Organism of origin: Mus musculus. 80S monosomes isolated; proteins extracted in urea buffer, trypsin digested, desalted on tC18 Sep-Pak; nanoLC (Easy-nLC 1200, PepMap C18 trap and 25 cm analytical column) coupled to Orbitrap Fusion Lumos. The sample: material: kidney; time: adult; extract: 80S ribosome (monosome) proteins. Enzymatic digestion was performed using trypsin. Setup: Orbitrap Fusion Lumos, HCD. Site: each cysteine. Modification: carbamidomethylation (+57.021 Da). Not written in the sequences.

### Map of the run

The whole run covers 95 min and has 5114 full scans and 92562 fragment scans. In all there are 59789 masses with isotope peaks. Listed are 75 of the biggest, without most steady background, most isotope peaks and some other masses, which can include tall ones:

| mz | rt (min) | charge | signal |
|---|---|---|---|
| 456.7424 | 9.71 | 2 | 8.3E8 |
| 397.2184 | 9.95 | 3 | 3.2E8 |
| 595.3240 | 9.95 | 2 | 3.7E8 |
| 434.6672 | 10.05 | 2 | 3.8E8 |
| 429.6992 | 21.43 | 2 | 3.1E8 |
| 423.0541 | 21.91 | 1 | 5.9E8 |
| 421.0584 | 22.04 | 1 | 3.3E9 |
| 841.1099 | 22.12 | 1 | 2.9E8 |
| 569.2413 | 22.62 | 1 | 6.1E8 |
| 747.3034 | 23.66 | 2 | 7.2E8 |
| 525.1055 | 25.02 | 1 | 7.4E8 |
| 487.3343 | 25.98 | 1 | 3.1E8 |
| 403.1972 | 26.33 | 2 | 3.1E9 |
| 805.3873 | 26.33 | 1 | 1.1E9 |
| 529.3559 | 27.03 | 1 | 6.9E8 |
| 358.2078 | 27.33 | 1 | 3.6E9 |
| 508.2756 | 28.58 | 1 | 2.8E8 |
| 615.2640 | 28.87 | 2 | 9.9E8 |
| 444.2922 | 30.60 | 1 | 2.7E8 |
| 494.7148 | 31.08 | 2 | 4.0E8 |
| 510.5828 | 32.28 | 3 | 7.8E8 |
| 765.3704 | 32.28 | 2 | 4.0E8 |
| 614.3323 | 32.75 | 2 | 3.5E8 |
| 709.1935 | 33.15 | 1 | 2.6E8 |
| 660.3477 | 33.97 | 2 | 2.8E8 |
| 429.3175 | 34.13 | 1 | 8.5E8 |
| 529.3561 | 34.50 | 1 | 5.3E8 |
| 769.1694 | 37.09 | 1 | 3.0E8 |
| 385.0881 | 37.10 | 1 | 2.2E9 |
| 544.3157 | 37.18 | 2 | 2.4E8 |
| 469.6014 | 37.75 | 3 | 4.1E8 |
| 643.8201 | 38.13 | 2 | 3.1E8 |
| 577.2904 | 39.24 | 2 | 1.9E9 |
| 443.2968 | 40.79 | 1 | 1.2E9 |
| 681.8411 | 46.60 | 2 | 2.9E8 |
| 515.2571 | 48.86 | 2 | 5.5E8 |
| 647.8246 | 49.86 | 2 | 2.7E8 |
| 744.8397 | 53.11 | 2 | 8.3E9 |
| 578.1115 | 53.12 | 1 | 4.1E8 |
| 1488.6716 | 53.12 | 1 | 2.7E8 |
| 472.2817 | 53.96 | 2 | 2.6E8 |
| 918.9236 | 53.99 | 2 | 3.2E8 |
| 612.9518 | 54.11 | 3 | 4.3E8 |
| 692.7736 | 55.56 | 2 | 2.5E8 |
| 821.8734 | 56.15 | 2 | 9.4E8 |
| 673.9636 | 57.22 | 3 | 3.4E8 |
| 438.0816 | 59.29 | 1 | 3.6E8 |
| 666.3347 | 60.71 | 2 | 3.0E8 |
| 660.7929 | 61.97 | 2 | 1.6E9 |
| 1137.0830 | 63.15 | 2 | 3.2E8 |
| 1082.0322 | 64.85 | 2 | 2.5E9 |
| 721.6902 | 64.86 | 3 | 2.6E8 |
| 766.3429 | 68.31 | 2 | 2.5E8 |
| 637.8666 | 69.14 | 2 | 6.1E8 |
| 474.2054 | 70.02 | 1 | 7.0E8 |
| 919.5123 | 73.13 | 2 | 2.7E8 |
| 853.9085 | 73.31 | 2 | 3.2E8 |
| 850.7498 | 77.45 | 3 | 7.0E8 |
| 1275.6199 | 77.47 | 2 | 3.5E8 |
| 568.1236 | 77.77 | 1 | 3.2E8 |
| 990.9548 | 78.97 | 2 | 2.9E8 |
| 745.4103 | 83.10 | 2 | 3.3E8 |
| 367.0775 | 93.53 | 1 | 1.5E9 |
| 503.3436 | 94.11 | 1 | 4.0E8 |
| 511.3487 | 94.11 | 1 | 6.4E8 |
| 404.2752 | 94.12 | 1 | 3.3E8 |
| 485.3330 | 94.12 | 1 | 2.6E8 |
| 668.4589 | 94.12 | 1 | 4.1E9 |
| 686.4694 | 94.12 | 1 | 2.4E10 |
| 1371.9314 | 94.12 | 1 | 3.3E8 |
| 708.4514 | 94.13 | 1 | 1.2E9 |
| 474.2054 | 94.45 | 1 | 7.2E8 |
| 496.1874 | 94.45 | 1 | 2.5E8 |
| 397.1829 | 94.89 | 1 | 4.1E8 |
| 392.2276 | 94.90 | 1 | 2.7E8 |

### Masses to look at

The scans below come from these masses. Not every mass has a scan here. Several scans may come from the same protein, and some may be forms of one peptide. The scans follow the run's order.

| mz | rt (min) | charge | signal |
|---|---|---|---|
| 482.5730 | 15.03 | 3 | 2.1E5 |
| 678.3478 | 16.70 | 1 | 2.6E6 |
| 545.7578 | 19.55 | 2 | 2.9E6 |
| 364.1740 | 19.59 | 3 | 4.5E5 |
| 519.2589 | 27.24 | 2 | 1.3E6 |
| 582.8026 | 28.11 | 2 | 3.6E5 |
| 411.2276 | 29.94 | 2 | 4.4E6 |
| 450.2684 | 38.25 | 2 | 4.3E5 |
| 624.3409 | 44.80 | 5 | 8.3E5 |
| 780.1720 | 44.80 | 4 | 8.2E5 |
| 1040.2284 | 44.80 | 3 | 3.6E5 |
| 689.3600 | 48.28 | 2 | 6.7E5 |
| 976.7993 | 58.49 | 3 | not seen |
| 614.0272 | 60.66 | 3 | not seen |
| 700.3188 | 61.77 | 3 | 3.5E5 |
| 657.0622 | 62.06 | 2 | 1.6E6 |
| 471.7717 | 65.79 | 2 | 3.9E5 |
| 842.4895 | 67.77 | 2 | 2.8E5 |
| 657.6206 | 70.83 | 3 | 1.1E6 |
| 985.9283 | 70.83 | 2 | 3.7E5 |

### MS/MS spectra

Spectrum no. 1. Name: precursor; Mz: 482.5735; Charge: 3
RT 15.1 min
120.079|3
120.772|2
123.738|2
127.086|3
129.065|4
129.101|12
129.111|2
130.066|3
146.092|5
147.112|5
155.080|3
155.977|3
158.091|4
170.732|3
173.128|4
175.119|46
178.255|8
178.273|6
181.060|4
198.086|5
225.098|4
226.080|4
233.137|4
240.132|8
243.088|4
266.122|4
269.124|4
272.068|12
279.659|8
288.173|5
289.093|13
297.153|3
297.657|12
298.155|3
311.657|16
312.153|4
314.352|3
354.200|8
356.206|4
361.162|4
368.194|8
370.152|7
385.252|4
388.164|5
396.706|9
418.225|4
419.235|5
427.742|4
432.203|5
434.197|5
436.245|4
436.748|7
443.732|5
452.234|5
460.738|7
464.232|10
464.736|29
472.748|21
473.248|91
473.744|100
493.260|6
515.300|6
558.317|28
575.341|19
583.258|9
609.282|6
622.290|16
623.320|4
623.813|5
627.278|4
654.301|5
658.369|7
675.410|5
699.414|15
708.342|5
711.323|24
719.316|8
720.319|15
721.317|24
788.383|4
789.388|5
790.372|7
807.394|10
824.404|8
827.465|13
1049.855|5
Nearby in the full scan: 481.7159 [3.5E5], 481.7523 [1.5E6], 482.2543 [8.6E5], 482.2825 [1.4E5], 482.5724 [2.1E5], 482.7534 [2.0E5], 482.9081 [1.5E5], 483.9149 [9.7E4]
Peak annotations: 158.09 y1-17; 175.12 y1; 311.66 b5^2+; 356.21 b3; 368.19 b6^2+; 396.71 b7^2+; 493.26 b4; 583.26 y4; 623.81 y10^2+; 654.30 y5; 711.32 y6; 807.39 y7-17; 824.40 y7
Top hit: AQRHELGANMYR
Conf.: confident
Close rivals: none close
Protein: Choline dehydrogenase, mitochondrial (Chdh, Q8BJ64)

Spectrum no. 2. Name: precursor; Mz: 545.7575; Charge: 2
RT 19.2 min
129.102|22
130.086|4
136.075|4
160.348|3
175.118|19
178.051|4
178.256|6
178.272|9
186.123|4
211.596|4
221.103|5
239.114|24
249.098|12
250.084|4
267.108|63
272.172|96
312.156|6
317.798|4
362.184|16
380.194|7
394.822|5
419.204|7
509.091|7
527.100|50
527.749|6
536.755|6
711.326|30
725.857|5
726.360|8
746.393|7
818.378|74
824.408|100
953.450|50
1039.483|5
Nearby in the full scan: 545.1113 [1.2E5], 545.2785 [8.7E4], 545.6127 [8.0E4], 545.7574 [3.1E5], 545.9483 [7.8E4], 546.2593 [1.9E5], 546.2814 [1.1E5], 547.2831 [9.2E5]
Against scan 1, the neutral mass is about 355.20 Da lighter. The peaks in common include scan 1's y1, y6 and y7.
Peak annotations: 136.08 imm Y; 175.12 y1; 239.11 a2; 249.10 b2-18; 267.11 b2; 362.18 b3-18; 380.19 b3; 419.20 b4-18; 536.76 p-18^2+; 711.33 y6; 824.41 y7; 953.45 y8
Top hit: HELGANMYR
Conf.: confident
Close rivals: none close
Protein: Choline dehydrogenase, mitochondrial (Chdh, Q8BJ64)

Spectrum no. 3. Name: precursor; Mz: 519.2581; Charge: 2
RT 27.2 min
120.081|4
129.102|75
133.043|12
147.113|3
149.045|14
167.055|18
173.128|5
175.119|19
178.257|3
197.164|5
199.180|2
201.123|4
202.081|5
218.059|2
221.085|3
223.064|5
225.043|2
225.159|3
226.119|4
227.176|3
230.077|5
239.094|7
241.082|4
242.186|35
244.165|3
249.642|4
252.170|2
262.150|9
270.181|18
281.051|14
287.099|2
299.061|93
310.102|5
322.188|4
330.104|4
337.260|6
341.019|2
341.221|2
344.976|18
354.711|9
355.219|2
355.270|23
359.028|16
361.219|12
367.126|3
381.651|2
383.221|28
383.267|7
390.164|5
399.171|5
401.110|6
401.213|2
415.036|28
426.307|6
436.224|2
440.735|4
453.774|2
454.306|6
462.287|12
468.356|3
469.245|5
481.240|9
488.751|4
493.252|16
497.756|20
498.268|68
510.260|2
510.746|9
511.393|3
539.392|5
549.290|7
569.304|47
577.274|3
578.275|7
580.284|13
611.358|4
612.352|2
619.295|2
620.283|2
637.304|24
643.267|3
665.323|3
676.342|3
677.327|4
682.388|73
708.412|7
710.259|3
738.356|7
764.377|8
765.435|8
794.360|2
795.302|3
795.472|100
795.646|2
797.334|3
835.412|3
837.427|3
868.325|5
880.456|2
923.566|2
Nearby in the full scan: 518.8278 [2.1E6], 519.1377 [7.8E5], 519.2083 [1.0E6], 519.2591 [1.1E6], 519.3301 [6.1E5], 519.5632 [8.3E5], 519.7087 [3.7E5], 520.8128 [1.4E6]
Peak annotations: 175.12 y1; 262.15 y2; 330.10 b4; 354.71 y6^2+; 361.22 y3; 383.22 y7^2+; 440.74 y8^2+; 469.25 y9^2+; 510.75 p-17^2+; 611.36 y5; 708.41 y6; 765.44 y7; 880.46 y8
Top hit: (carb)-GGDGPLHVSR
Conf.: likely
Close rivals: none close
Protein: Choline dehydrogenase, mitochondrial (Chdh, Q8BJ64), if the peptide is right

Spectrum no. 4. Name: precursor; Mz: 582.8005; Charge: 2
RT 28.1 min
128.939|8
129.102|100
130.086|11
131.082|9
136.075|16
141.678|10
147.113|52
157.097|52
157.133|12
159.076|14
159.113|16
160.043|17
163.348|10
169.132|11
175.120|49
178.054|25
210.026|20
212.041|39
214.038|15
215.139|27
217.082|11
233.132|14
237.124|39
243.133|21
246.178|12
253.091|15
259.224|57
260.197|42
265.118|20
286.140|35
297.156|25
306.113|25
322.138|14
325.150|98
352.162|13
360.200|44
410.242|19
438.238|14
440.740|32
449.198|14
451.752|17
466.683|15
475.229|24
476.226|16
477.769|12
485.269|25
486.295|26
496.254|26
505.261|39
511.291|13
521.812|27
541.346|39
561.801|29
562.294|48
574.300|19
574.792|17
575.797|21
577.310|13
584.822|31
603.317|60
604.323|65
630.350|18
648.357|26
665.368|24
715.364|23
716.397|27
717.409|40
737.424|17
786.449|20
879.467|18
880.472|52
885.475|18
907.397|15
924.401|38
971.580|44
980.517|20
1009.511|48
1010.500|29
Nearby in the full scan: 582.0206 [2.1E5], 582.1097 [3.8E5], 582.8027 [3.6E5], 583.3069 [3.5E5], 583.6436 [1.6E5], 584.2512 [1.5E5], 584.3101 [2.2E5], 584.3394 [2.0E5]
Peak annotations: 129.10 a2; 136.08 imm Y; 157.10 b2; 175.12 y1; 286.14 b3; 360.20 y3; 449.20 b4; 475.23 y4; 496.25 y8-17^2+; 562.29 b5; 574.30 p-17^2+; 603.32 y5; 716.40 y6; 879.47 y7
Top hit: GVEYIKDGQR
Conf.: confident
Close rivals: none close
Protein: Choline dehydrogenase, mitochondrial (Chdh, Q8BJ64)

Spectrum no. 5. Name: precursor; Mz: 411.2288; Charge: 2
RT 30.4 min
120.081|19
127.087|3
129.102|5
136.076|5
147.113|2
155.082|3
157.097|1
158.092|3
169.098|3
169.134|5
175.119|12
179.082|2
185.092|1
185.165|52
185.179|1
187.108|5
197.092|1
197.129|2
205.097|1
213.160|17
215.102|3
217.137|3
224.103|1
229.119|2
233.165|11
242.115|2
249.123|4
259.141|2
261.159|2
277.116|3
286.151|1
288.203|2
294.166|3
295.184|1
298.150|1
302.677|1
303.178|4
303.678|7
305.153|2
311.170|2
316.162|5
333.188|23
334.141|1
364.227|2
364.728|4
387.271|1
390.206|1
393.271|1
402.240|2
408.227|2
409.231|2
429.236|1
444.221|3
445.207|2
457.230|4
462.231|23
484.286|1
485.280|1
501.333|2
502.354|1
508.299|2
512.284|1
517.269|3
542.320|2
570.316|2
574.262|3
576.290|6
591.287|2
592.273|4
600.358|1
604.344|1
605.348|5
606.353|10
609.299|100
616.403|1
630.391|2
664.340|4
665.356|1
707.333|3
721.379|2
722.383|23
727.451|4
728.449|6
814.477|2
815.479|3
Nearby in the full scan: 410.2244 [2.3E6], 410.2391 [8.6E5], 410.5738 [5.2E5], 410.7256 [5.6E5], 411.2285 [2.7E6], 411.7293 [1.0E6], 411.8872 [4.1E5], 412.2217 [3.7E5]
Peak annotations: 120.08 imm F; 158.09 y1-17; 175.12 y1; 185.17 a2; 213.16 b2; 233.17 internal LF-28; 249.12 internal FE-28; 259.14 y2-17; 261.16 internal LF; 277.12 internal FE; 305.15 y5^2+; 316.16 y3-17; 333.19 y3; 334.14 internal FEG; 444.22 y4-18; 445.21 y4-17; 462.23 y4; 591.29 y5-18; 592.27 y5-17; 609.30 y5; 722.38 y6
Top hit: VLFEGTR
Conf.: confident
Close rivals: none close
Protein: Choline dehydrogenase, mitochondrial (Chdh, Q8BJ64)
Probably mixed in: RHYLFDVQR (3+), giving 294.17 b2; 303.18 y2; 457.23 b3; 517.27 y4; 570.32 b4; 664.34 y5

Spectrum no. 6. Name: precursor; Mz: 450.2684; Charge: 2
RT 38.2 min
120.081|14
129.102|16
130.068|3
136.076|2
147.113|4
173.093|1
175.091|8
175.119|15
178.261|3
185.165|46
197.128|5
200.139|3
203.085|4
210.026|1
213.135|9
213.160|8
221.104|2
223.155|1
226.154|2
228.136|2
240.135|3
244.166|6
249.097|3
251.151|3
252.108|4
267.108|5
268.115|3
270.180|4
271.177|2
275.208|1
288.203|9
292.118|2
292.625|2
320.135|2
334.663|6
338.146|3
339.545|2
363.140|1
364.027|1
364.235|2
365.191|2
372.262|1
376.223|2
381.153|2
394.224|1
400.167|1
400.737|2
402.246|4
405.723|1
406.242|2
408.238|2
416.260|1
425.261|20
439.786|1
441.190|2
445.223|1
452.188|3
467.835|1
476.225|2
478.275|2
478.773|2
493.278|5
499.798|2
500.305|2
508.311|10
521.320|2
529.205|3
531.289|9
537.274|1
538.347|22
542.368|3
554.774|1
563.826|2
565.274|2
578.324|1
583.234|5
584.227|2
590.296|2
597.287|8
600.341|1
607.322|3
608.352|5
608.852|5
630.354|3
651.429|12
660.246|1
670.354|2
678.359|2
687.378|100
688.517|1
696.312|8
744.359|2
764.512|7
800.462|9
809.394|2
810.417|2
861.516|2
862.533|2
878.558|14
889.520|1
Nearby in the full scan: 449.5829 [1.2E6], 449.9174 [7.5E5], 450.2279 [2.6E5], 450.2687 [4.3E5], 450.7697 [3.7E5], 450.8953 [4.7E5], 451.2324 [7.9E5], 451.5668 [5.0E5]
Peak annotations: 175.12 y1; 185.17 a2; 213.16 b2; 270.18 b3; 271.18 y2-17; 288.20 y2; 400.74 y7^2+; 402.25 y3; 531.29 y4; 630.35 y5; 670.35 y6-17; 687.38 y6; 800.46 y7
Top hit: VIGVENLR
Conf.: confident
Close rivals: none close
Protein: Choline dehydrogenase, mitochondrial (Chdh, Q8BJ64)
Probably mixed in: MAEHNLLLHLR (3+), giving 203.09 b2; 425.26 y3; 538.35 y4; 651.43 y5; 696.31 b6; 764.51 y6; 809.39 b7; 878.56 y7

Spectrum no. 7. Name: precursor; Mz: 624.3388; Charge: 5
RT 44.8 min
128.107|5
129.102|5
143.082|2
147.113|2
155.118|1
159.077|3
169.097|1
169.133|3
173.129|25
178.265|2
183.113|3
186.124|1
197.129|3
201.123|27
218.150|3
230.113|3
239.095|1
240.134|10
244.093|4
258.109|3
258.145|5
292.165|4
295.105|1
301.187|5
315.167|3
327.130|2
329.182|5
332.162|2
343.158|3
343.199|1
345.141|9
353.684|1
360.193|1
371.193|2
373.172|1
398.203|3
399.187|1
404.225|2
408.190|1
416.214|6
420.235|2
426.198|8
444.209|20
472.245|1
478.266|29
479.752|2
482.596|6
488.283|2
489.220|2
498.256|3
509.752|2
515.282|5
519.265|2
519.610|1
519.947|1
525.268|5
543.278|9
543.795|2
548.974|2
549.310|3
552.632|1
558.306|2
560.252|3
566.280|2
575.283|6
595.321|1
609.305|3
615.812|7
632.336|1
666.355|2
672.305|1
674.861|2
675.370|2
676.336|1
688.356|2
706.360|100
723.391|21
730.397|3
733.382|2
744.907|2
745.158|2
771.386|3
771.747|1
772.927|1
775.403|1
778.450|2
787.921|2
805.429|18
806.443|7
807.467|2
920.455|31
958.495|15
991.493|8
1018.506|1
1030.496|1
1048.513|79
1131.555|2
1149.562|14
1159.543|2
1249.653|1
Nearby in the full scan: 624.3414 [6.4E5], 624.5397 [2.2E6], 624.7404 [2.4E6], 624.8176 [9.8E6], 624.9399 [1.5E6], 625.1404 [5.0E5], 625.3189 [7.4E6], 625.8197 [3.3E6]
Peak annotations: 143.08 b2; 230.11 a3; 258.11 b3; 343.20 a4; 371.19 b4; 404.23 y3; 479.75 y8^2+; 482.60 y12^3+; 543.80 y9^2+; 558.31 b16^3+; 632.34 y5; 666.36 b13^2+; 674.86 y11^2+; 723.39 y12^2+; 730.40 b14^2+; 733.38 y6; 772.93 y13^2+; 958.50 y8; 1249.65 y10
Top hit: AADIIKGHPALEDKNVPVYKPQTLDTQR
Conf.: probable
Close rivals: none close
Protein: Choline dehydrogenase, mitochondrial (Chdh, Q8BJ64)
Probably mixed in: VTGADVPMPYAK (2+), giving 147.11 y1; 201.12 b2; 218.15 y2; 258.15 b3; 329.18 b4; 444.21 b5; 478.27 y4; 543.28 b6; 609.31 y5; 706.36 y6; 805.43 y7; 920.46 y8; 991.49 y9; 1048.51 y10; 1149.56 y11

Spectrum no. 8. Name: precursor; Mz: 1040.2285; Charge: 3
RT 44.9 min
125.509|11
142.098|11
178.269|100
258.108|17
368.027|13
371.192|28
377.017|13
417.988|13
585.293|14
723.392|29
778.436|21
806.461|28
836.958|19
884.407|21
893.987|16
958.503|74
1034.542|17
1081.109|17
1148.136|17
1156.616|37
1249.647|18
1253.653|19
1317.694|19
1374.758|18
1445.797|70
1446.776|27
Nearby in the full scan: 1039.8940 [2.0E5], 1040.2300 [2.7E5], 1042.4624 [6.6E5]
Peak annotations: 258.11 b3; 371.19 b4; 723.39 y12^2+; 806.46 b8; 836.96 b16^2+; 893.99 y15^2+; 958.50 y8; 1156.62 y20^2+; 1249.65 y10; 1253.65 y22^2+; 1317.69 y23^2+; 1445.80 y12
Top hit: AADIIKGHPALEDKNVPVYKPQTLDTQR with an M+1 precursor
Conf.: probable
Close rivals: none close
Protein: Choline dehydrogenase, mitochondrial (Chdh, Q8BJ64)

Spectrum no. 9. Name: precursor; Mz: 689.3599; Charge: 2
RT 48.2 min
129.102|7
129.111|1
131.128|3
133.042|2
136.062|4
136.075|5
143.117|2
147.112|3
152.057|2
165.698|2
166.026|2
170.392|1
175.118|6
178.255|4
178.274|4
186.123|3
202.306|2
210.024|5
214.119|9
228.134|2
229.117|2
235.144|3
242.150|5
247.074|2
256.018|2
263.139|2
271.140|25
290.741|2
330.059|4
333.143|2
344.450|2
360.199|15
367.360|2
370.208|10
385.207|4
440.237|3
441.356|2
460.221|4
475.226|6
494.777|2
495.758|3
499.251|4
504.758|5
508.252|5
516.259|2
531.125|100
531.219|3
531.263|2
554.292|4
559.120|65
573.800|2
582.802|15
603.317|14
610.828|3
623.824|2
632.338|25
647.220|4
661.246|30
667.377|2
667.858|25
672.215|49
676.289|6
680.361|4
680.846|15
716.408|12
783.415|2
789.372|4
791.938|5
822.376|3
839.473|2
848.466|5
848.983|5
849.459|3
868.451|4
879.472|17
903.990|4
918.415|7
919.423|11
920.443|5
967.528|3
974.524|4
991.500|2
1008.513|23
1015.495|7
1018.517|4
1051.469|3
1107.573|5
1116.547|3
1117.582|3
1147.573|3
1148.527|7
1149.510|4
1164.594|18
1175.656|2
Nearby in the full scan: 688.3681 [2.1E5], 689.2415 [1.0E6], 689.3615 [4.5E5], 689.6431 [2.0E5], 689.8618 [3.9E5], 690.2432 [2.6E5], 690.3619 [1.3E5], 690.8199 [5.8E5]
Against scan 4, this peptide measures about 213.12 Da heavier. The peaks in common include scan 4's y1, y3, y4, y5, y6 and y7. Moved by the same mass: that scan's b2 to 370.21 (b4 here), b3 to 499.25 (b5 here).
Peak annotations: 136.08 imm Y; 175.12 y1; 186.12 a2; 214.12 b2; 271.14 b3; 360.20 y3; 370.21 b4; 385.21 internal VGVE; 440.24 y7^2+; 475.23 y4; 495.76 y8-18^2+; 499.25 b5; 504.76 y8^2+; 554.29 y9^2+; 573.80 y10-18^2+; 582.80 y10^2+; 603.32 y5; 623.82 y11-17^2+; 632.34 y11^2+; 680.85 p-17^2+; 716.41 y6; 879.47 y7; 1008.51 y8; 1018.52 b9; 1107.57 y9; 1147.57 y10-17; 1164.59 y10
Top hit: (carb)-AVGVEYIKDGQR
Conf.: probable
Close rivals: none close
Protein: Choline dehydrogenase, mitochondrial (Chdh, Q8BJ64)

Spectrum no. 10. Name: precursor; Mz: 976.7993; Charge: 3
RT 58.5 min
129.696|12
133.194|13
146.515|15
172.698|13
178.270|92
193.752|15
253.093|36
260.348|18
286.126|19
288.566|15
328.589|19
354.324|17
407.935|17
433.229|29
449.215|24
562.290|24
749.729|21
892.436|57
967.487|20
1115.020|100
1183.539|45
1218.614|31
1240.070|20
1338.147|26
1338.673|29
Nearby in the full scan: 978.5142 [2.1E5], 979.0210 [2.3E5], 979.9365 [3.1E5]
Peak annotations: 253.09 b2; 433.23 y6^2+; 449.22 b4; 562.29 b5; 892.44 b8-18; 1115.02 y18^2+; 1183.54 b20^2+; 1240.07 y20^2+; 1338.15 y22^2+
Top hit: DHPVIHPNYLSTETDVEDFRQCVR with an M+1 precursor
Conf.: probable
Close rivals: none close
Protein: Choline dehydrogenase, mitochondrial (Chdh, Q8BJ64)

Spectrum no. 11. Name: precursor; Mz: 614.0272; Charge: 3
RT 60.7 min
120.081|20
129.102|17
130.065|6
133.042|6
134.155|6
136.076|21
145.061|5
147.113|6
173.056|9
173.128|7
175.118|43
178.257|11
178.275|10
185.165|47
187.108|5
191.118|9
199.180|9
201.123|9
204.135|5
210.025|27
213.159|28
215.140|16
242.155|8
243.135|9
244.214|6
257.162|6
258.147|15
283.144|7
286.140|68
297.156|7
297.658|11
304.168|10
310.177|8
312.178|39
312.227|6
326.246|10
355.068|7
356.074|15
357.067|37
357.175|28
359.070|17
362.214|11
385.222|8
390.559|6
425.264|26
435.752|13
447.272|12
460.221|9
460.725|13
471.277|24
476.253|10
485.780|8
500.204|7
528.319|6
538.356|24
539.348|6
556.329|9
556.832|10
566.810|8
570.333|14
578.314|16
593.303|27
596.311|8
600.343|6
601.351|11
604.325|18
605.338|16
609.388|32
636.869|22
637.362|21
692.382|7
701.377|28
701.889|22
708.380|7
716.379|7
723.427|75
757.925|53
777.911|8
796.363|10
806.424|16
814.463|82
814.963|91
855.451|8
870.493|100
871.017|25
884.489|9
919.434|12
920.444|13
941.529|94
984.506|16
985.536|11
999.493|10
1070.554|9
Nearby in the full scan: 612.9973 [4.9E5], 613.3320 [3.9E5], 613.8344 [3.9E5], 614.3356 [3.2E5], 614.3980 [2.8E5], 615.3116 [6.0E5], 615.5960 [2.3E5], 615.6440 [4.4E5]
Peak annotations: 175.12 y1; 185.17 a2; 213.16 b2; 326.25 b3; 447.27 y4; 578.31 y5; 601.35 y11^2+; 636.87 y12^2+; 692.38 y13-18^2+; 701.38 y13^2+; 757.93 y14^2+; 814.46 y15^2+; 814.96 y15^2+ isotope; 871.02 y16^2+
Top hit: VLLLEAGPKDLLMGSKR
Conf.: confident
Close rivals: none close
Protein: Choline dehydrogenase, mitochondrial (Chdh, Q8BJ64)
Probably mixed in: DGLAFNALIHR (2+), giving 173.06 b2; 286.14 b3; 312.18 y2; 425.26 y3; 609.39 y5; 723.43 y6; 870.49 y7

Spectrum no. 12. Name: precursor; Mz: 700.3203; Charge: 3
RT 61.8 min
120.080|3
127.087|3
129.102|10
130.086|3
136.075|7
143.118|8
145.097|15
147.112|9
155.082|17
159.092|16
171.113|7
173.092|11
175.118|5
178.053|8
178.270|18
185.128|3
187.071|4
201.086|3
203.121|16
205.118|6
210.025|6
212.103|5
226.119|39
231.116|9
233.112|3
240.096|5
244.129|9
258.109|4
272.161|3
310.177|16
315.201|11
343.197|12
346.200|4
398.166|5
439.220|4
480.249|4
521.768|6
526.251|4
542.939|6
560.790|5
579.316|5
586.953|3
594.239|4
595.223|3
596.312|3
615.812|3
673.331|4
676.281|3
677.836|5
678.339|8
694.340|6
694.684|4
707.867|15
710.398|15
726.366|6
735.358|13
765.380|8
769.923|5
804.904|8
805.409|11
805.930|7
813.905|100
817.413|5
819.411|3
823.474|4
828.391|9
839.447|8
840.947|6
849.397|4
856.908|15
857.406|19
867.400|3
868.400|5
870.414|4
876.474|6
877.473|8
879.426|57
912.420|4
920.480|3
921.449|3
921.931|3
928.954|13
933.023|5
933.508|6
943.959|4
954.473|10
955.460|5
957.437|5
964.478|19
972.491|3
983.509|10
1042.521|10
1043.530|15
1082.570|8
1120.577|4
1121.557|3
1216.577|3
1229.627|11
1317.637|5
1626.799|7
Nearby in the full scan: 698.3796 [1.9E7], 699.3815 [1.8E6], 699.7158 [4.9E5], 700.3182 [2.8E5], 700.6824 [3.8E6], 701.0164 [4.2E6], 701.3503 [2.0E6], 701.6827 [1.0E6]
Peak annotations: 120.08 imm F; 129.10 y1-18; 130.09 y1-17; 136.08 imm Y; 147.11 y1; 159.09 imm W; 187.07 b2; 240.10 b3-18; 258.11 b3; 560.79 y8^2+; 596.31 y9^2+; 677.84 y10^2+; 678.34 y10^2+ isotope; 710.40 y5; 735.36 y11^2+; 823.47 y6; 828.39 y12^2+; 856.91 y13^2+; 857.41 y13^2+ isotope; 912.42 y14-18^2+; 983.51 y7; 1120.58 y8
Top hit: EGAEGWDYAHCLPYFRK
Conf.: confident
Close rivals: none close
Protein: Choline dehydrogenase, mitochondrial (Chdh, Q8BJ64)

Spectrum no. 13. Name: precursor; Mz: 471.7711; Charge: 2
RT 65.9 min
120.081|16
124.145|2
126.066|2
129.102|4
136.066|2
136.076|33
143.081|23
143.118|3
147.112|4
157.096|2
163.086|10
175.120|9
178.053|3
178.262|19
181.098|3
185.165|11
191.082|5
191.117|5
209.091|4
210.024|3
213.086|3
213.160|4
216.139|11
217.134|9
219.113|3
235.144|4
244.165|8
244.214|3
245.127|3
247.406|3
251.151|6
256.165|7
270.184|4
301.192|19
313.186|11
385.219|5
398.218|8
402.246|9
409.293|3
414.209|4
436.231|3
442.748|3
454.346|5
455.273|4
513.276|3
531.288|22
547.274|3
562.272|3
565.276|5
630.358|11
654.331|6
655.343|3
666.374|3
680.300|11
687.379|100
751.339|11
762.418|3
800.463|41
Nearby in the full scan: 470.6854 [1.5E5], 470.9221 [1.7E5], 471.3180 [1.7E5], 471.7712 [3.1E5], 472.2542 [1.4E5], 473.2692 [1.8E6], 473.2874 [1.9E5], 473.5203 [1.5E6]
Compared with scan 6, the neutral mass is about 43.01 Da heavier. The peaks in common include scan 6's y1, y3, y4, y5, y6 and y7. Shifted by that mass: scan 6's b2 to 256.17, b3 to 313.19.
Peak annotations: 129.10 internal GV-28; 143.08 b1; 157.10 internal GV; 175.12 y1; 256.17 b2; 313.19 b3; 385.22 y3-17; 402.25 y3; 513.28 y4-18; 531.29 y4; 630.36 y5; 655.34 b6; 687.38 y6; 800.46 y7
Top hit: (carb)-VIGVENLR
Conf.: probable
Close rivals: none close
Protein: Choline dehydrogenase, mitochondrial (Chdh, Q8BJ64)

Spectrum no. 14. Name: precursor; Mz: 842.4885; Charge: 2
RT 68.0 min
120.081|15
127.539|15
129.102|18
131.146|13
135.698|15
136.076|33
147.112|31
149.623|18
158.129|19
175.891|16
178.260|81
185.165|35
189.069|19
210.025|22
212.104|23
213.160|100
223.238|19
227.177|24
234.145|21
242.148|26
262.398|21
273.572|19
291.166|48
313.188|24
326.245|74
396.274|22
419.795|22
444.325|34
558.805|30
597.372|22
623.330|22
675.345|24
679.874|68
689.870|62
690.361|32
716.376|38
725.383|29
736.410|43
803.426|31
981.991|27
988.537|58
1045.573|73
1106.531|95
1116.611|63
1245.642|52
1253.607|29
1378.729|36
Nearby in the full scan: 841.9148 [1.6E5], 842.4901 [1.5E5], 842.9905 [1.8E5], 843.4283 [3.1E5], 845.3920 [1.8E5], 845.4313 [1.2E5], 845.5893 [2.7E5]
Against scan 11, this peptide measures about 156.10 Da lighter. Recurring here: scan 11's b2 and b3. Moved by the same mass, divided by the ion's charge: scan 11's y4 to 291.17 (y3 here), y13^2+ to 623.33 (y12^2+ here), y14^2+ to 679.87 (y13^2+ here), y15^2+ to 736.41 (y14^2+ here).
Peak annotations: 129.10 y1-18; 147.11 y1; 185.17 a2; 189.07 internal MG; 213.16 b2; 227.18 internal LL; 234.15 y2; 291.17 y3; 326.25 b3; 558.81 y11^2+; 623.33 y12^2+; 679.87 y13^2+; 736.41 y14^2+; 988.54 y9; 1045.57 y10; 1116.61 y11; 1245.64 y12
Top hit: VLLLEAGPKDLLMGSK
Conf.: confident
Close rivals: none close
Protein: Choline dehydrogenase, mitochondrial (Chdh, Q8BJ64)

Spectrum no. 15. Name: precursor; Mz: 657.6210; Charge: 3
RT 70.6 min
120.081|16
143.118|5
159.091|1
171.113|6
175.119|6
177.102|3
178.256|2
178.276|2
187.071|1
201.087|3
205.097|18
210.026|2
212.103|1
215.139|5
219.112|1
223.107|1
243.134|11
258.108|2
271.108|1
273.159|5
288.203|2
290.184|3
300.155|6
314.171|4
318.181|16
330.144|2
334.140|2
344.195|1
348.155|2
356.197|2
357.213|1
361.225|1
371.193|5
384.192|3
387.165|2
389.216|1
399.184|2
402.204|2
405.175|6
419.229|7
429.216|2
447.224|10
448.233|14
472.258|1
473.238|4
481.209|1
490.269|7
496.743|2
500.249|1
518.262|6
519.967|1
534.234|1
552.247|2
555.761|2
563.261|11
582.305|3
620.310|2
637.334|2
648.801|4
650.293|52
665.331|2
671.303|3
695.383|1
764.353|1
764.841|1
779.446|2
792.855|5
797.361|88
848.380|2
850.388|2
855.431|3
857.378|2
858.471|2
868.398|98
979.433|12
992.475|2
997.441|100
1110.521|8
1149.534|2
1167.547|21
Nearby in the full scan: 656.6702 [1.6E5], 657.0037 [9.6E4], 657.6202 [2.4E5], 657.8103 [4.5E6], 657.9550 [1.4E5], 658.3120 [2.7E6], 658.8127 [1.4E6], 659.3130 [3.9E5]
Against scan 12, this peptide measures about 128.10 Da lighter. Recurring here: that scan's b2 and b3. Shifted by that mass, divided by the ion's charge: that scan's y5 to 582.31 (y4 here), y6 to 695.38 (y5 here), y8 to 992.48 (y7 here), y8^2+ to 496.74 (y7^2+ here), y11^2+ to 671.30 (y10^2+ here).
Peak annotations: 120.08 imm F; 159.09 imm W; 175.12 y1; 187.07 b2; 258.11 b3; 496.74 y7^2+; 582.31 y4; 671.30 y10^2+; 695.38 y5; 764.35 y11^2+; 792.86 y12^2+; 848.38 y13-18^2+; 857.38 y13^2+; 992.48 y7
Top hit: EGAEGWDYAHCLPYFR
Conf.: probable
Close rivals: none close
Protein: Choline dehydrogenase, mitochondrial (Chdh, Q8BJ64)
Probably mixed in: FGIEAFSDCLR (2+), giving 205.10 b2; 288.20 y2; 318.18 b3; 447.22 b4; 448.23 y3; 518.26 b5; 563.26 y4; 650.29 y5; 665.33 b6; 797.36 y6; 868.40 y7; 997.44 y8; 1110.52 y9; 1167.55 y10

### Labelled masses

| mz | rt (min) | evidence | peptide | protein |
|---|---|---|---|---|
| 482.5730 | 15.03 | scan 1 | AQRHELGANMYR | Chdh |
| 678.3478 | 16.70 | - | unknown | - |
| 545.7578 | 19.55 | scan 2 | HELGANMYR | Chdh |
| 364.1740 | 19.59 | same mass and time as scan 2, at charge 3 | HELGANMYR | Chdh |
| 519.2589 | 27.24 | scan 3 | (carb)-GGDGPLHVSR (uncertain) | Chdh, if the peptide is right |
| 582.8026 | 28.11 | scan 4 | GVEYIKDGQR | Chdh |
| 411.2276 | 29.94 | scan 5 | VLFEGTR | Chdh |
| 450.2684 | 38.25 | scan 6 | VIGVENLR | Chdh |
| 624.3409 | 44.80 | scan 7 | AADIIKGHPALEDKNVPVYKPQTLDTQR | Chdh |
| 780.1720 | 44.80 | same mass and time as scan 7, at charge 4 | AADIIKGHPALEDKNVPVYKPQTLDTQR | Chdh |
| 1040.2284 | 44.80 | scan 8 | AADIIKGHPALEDKNVPVYKPQTLDTQR with an M+1 precursor | Chdh |
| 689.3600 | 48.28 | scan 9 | (carb)-AVGVEYIKDGQR | Chdh |
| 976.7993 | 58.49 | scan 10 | DHPVIHPNYLSTETDVEDFRQCVR with an M+1 precursor | Chdh |
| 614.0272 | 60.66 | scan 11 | VLLLEAGPKDLLMGSKR | Chdh |
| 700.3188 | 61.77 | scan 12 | EGAEGWDYAHCLPYFRK | Chdh |
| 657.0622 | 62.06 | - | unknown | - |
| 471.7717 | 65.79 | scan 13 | (carb)-VIGVENLR | Chdh |
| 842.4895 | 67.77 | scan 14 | VLLLEAGPKDLLMGSK | Chdh |
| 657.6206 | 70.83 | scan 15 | EGAEGWDYAHCLPYFR | Chdh |
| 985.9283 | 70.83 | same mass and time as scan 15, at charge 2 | EGAEGWDYAHCLPYFR | Chdh |

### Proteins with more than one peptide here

- Scans 1, 2, 4, 5, 6, 7, 8, 9, 10, 11, 12, 13, 14 and 15: 12 peptides of Choline dehydrogenase, mitochondrial (Chdh, Q8BJ64). These scans cover residues 69-85, 155-183, 267-285, 446-469, 536-543 and 569-596 of its 596 residues. Scan 3 may belong here too.